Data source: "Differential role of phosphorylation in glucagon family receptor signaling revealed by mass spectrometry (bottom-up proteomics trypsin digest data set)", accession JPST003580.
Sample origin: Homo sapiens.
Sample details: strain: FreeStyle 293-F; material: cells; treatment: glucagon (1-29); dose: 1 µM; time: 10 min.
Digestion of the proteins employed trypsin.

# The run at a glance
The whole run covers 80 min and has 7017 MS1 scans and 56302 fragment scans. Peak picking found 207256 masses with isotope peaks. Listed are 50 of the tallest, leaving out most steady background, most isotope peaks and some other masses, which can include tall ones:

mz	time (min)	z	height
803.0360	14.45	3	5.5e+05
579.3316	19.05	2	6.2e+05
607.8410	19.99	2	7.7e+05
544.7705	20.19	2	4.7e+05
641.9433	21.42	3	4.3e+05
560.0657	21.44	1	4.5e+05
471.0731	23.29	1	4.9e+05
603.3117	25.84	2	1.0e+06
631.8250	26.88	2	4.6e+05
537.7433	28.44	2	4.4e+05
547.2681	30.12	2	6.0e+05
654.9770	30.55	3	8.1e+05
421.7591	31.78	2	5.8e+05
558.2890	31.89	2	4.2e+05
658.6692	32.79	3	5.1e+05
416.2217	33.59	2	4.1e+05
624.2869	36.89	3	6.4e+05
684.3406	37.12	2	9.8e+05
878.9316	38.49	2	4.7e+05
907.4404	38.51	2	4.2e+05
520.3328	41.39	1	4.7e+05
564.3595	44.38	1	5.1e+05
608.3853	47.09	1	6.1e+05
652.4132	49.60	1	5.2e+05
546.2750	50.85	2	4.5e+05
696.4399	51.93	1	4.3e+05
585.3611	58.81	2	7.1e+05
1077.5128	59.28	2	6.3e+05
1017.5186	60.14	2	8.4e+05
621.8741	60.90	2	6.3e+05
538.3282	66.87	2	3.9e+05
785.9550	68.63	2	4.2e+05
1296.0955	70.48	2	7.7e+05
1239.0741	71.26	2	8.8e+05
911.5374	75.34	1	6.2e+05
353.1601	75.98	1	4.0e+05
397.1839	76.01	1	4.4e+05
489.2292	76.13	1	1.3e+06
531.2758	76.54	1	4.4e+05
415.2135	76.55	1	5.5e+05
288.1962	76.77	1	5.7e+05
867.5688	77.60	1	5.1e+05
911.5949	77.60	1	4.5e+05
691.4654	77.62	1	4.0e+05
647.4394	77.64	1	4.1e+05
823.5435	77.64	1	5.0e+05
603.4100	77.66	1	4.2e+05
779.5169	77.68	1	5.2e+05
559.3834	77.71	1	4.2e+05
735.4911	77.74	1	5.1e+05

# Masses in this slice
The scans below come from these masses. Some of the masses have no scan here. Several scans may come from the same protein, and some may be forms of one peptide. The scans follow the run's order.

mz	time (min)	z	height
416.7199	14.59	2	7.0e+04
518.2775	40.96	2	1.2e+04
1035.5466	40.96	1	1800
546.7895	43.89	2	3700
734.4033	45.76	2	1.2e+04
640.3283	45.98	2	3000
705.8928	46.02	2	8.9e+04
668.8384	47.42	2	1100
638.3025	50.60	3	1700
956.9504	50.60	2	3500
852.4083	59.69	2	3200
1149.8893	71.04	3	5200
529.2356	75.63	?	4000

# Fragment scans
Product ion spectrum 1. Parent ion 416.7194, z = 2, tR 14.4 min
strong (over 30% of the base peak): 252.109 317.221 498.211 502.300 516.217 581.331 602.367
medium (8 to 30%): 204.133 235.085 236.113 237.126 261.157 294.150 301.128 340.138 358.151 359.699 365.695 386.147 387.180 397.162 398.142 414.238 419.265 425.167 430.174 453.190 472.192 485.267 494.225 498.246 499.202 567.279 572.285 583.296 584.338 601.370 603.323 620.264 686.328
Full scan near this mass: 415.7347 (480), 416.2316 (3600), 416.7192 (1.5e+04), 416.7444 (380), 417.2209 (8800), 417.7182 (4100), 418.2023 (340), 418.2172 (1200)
Proposed sequence: (+57.02)-GHYTIGK
Certainty: doubtful, 30%
Alternative assignments: something else - leaning, 70%
Protein: Tubulin alpha-1A chain (TUBA1A, Q71U36) (or a close relative), if the peptide is right
Peak assignments:
* 204.133 = y(2)
* 252.109 = b(2)
* 301.128 = internal-HY
* 317.221 = y(3)
* 359.699 = y(6)^2
* 387.180 = a(3)
* 397.162 = b(3)-18
* 498.211 = b(4)-18
* 516.217 = b(4)
* 581.331 = y(5)
* 686.328 = b(6)

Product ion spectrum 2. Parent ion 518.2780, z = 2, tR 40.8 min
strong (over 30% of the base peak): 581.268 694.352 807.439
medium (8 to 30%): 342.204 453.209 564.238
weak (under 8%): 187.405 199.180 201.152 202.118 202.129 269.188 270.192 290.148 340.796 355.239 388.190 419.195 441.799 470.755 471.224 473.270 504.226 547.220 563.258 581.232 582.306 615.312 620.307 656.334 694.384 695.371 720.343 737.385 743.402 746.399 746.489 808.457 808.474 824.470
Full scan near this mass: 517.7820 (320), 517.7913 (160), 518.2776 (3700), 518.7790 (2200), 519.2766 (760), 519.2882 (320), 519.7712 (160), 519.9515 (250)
Proposed sequence: DILIQYDR
Certainty: confident, 99%
Protein: Small ribosomal subunit protein uS9 (RPS16, P62249)
Peak assignments:
* 290.148 = y(2)
* 342.204 = b(3)
* 453.209 = y(3)
* 563.258 = y(4)-18
* 564.238 = y(4)-17
* 581.268 = y(4)
* 694.352 = y(5)
* 746.399 = b(6)
* 807.439 = y(6)

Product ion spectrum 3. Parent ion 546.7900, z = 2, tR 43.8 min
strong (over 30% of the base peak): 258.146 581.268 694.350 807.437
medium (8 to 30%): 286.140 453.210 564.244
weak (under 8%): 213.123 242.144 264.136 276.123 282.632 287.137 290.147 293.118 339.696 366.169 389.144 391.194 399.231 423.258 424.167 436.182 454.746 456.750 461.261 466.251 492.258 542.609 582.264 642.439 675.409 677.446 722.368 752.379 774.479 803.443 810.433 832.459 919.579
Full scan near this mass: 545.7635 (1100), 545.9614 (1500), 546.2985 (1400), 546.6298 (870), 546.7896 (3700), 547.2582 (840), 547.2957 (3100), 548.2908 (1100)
Relative to scan 2, this peptide measures about 57.02 Da heavier. Shared peaks include that scan's y(2), y(3), y(4), y(5) and y(6).
Proposed sequence: (+57.02)-DILIQYDR
Certainty: leaning, 65%
Alternative assignments: D(+57.02)ILIQYDR - doubtful, 5%; something else - doubtful, 30%
Protein: Small ribosomal subunit protein uS9 (RPS16, P62249), if the peptide is right
Peak assignments, taking the likeliest candidate:
* 258.146 = a(2)
* 286.140 = b(2)
* 290.147 = y(2)
* 436.182 = y(3)-17
* 453.210 = y(3)
* 564.244 = y(4)-17
* 581.268 = y(4)
* 694.350 = y(5)
* 807.437 = y(6)

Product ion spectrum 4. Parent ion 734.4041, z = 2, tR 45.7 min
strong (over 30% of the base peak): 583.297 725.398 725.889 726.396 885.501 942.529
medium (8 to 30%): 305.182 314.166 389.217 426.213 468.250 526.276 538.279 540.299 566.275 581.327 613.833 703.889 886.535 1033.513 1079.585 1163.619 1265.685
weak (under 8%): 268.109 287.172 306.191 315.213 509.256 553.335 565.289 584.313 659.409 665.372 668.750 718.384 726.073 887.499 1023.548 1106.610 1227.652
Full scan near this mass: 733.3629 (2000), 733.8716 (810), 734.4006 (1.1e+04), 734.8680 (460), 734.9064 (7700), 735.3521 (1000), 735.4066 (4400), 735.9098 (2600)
Proposed sequence: QLFH(+57.02)PEQLITGK
Certainty: tentative, 40%
Alternative assignments: something else - tentative, 60%
Protein: Tubulin alpha-1A chain (TUBA1A, Q71U36) (or a close relative), if the peptide is right
Peak assignments:
* 287.172 = y(3)-18
* 305.182 = y(3)
* 389.217 = b(3)
* 540.299 = y(9)^2
* 565.289 = b(4)-18
* 566.275 = b(4)-17
* 581.327 = internal-PEQLI
* 583.297 = b(4)
* 613.833 = y(10)^2
* 659.409 = y(6)
* 725.398 = parent-18^2
* 725.889 = parent-17^2
* 726.396 = parent-17^2 iso1
* 885.501 = y(8)
* 1033.513 = b(8)-17
* 1079.585 = y(9)
* 1163.619 = b(9)

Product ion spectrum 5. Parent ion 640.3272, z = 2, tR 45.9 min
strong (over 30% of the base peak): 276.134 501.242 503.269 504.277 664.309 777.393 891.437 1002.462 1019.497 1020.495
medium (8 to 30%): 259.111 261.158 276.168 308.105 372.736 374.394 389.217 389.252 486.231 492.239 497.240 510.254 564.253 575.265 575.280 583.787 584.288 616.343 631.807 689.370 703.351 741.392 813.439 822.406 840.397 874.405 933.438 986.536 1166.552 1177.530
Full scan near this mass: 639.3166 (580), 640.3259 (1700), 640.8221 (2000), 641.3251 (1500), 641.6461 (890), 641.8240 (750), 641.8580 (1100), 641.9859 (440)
Proposed sequence: IFQNLC(+57.02)DITR
Certainty: confident, 99%
Protein: Fanconi anemia group I protein (FANCI, Q9NVI1)
Peak assignments:
* 261.158 = b(2)
* 276.134 = internal-FQ
* 276.168 = y(2)
* 389.217 = b(3)
* 389.252 = y(3)
* 486.231 = b(4)-17
* 501.242 = y(8)-18^2
* 503.269 = b(4)
* 504.277 = y(4)
* 510.254 = y(8)^2
* 575.265 = y(9)-17^2
* 583.787 = y(9)^2
* 584.288 = y(9)^2 iso1
* 616.343 = b(5)
* 631.807 = parent-17^2
* 664.309 = y(5)
* 777.393 = y(6)
* 874.405 = y(7)-17
* 891.437 = y(7)
* 1002.462 = y(8)-17
* 1019.497 = y(8)
* 1020.495 = y(8) iso1
* 1166.552 = y(9)

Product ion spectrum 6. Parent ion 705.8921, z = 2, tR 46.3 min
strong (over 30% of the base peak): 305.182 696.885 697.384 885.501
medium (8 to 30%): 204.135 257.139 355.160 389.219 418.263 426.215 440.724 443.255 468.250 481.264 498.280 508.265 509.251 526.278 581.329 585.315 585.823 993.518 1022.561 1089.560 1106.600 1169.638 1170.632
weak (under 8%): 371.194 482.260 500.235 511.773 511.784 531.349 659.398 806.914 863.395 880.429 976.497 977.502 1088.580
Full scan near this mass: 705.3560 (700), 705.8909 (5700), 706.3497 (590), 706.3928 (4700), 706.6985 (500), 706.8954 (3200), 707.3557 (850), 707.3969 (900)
Proposed sequence: QLFHPEQLITGK
Certainty: leaning, 75%
Alternative assignments: QIFHPEQLITGK - doubtful, 20%
Protein: Tubulin alpha-1A chain (TUBA1A, Q71U36) (or a close relative)
Peak assignments, taking the likeliest candidate:
* 204.135 = y(2)
* 305.182 = y(3)
* 355.160 = internal-PEQ
* 371.194 = internal-EQL
* 389.219 = b(3)
* 418.263 = y(4)
* 440.724 = b(7)^2
* 443.255 = y(8)^2
* 498.280 = a(4)
* 508.265 = b(4)-18
* 509.251 = b(4)-17
* 511.784 = y(9)^2
* 526.278 = b(4)
* 531.349 = y(5)
* 581.329 = internal-PEQLI
* 585.315 = y(10)^2
* 659.398 = y(6)
* 696.885 = parent-18^2
* 697.384 = parent-17^2
* 863.395 = b(7)-17
* 880.429 = b(7)
* 885.501 = y(8)
* 976.497 = b(8)-17
* 993.518 = b(8)
* 1022.561 = y(9)
* 1088.580 = b(9)-18
* 1089.560 = b(9)-17
* 1106.600 = b(9)
* 1169.638 = y(10)
* 1170.632 = y(10) iso1

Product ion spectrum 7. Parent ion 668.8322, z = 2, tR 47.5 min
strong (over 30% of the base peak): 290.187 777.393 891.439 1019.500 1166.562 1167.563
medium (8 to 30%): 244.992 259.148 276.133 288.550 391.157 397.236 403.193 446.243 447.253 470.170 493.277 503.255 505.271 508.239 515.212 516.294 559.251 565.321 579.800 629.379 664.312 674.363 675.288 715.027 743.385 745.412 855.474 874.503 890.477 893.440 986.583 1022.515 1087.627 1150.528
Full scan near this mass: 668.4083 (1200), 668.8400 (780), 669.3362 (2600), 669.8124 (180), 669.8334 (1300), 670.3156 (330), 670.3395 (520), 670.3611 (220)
Compared with scan 5, the neutral mass is about 57.01 Da heavier. Shared peaks include that scan's y(5), y(6), y(7), y(8) and y(9).
Proposed sequence: (+57.02)-IFQNLC(+57.02)DITR
Certainty: fairly confident, 85%
Alternative assignments: something else - doubtful, 15%
Protein: Fanconi anemia group I protein (FANCI, Q9NVI1)
Peak assignments:
* 290.187 = a(2)
* 446.243 = b(3)
* 664.312 = y(5)
* 777.393 = y(6)
* 891.439 = y(7)
* 1019.500 = y(8)
* 1166.562 = y(9)

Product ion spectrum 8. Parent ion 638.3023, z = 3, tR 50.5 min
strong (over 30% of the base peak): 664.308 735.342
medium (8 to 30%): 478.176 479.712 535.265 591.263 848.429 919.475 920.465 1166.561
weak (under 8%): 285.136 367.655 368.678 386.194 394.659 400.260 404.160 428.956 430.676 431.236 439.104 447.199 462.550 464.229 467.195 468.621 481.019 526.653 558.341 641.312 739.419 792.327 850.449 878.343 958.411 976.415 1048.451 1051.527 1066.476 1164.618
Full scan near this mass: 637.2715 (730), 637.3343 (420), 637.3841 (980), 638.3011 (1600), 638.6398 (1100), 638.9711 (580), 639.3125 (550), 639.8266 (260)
Proposed sequence: AVC(+57.02)M(+15.99)LSNTTAIAEAW(+31.99)AR
Certainty: fairly confident, 85%
Alternative assignments: something else - doubtful, 15%
Protein: Tubulin alpha-1A chain (TUBA1A, Q71U36) (or a close relative)
Peak assignments:
* 447.199 = y(3)-17
* 464.229 = y(3)
* 478.176 = b(4)
* 535.265 = y(4)
* 591.263 = b(5)
* 664.308 = y(5)
* 735.342 = y(6)
* 792.327 = b(7)
* 848.429 = y(7)
* 919.475 = y(8)
* 976.415 = b(9)-18
* 1048.451 = b(10)-17

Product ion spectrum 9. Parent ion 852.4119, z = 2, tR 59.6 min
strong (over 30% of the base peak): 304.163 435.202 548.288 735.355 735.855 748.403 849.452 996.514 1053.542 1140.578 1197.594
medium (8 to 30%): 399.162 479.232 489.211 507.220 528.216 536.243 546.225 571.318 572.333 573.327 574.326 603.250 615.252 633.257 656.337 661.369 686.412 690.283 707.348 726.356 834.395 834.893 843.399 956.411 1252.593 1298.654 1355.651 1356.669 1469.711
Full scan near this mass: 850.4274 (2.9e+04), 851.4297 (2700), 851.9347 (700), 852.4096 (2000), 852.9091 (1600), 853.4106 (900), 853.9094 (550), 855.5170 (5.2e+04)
Proposed sequence: SFGGGTGSGFTSLLMER
Certainty: confident, 99%
Protein: Tubulin alpha-1A chain (TUBA1A, Q71U36) (or a close relative)
Peak assignments:
* 304.163 = y(2)
* 435.202 = y(3)
* 489.211 = b(6)-18
* 507.220 = b(6)
* 546.225 = b(7)-18
* 548.288 = y(4)
* 633.257 = b(8)-18
* 661.369 = y(5)
* 690.283 = b(9)-18
* 726.356 = y(15)-18^2
* 735.355 = y(15)^2
* 735.855 = y(15)^2 iso1
* 748.403 = y(6)
* 843.399 = parent-18^2
* 849.452 = y(7)
* 956.411 = b(11)
* 996.514 = y(8)
* 1053.542 = y(9)
* 1140.578 = y(10)
* 1197.594 = y(11)
* 1298.654 = y(12)
* 1355.651 = y(13)
* 1469.711 = y(15)

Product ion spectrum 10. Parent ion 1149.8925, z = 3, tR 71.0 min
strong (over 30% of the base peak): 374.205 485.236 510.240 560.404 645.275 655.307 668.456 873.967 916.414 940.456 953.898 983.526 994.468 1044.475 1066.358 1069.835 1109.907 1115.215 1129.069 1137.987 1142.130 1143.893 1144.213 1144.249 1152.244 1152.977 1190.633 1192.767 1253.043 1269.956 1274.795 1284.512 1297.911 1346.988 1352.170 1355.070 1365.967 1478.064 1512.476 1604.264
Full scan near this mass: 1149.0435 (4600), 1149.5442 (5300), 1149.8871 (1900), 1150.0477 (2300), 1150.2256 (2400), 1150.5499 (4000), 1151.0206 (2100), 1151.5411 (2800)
Proposed sequence: (+57.02)-LADQC(+57.02)TGLQGFLVFHSFGGGTGSGFTSLLMER
Certainty: tentative, 40%
Alternative assignments: something else - tentative, 60%
Protein: Tubulin alpha-1A chain (TUBA1A, Q71U36) (or a close relative), if the peptide is right
Peak assignments:
* 485.236 = b(4)
* 916.414 = b(8)
* 994.468 = y(19)^2
* 1044.475 = b(9)
* 1143.893 = parent-18^3
* 1144.213 = parent-17^3

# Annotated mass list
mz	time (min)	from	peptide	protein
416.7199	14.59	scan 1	(+57.02)-GHYTIGK (only a guess)	TUBA1A (or a close relative), if the peptide is right
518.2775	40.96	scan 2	DILIQYDR	RPS16
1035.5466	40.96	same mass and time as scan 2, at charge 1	DILIQYDR	RPS16
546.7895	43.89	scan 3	(+57.02)-DILIQYDR (uncertain)	RPS16, if the peptide is right
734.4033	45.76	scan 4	QLFH(+57.02)PEQLITGK (only a guess)	TUBA1A (or a close relative), if the peptide is right
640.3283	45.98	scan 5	IFQNLC(+57.02)DITR	FANCI
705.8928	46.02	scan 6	QLFHPEQLITGK (I or L uncertain)	TUBA1A (or a close relative)
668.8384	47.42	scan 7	(+57.02)-IFQNLC(+57.02)DITR	FANCI
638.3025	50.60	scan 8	AVC(+57.02)M(+15.99)LSNTTAIAEAW(+31.99)AR	TUBA1A (or a close relative)
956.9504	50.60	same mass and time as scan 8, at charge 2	AVC(+57.02)M(+15.99)LSNTTAIAEAW(+31.99)AR	TUBA1A (or a close relative)
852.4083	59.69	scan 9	SFGGGTGSGFTSLLMER	TUBA1A (or a close relative)
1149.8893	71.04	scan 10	(+57.02)-LADQC(+57.02)TGLQGFLVFHSFGGGTGSGFTSLLMER (only a guess)	TUBA1A (or a close relative), if the peptide is right
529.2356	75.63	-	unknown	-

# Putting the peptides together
- Scans 6, 8 and 9: 3 peptides of Tubulin alpha-1A chain (TUBA1A, Q71U36). These scans cover residues 85-96, 140-156 and 374-390 of its 451 residues. Each could also come from a close relative. Scans 1, 4 and 10 may belong here too.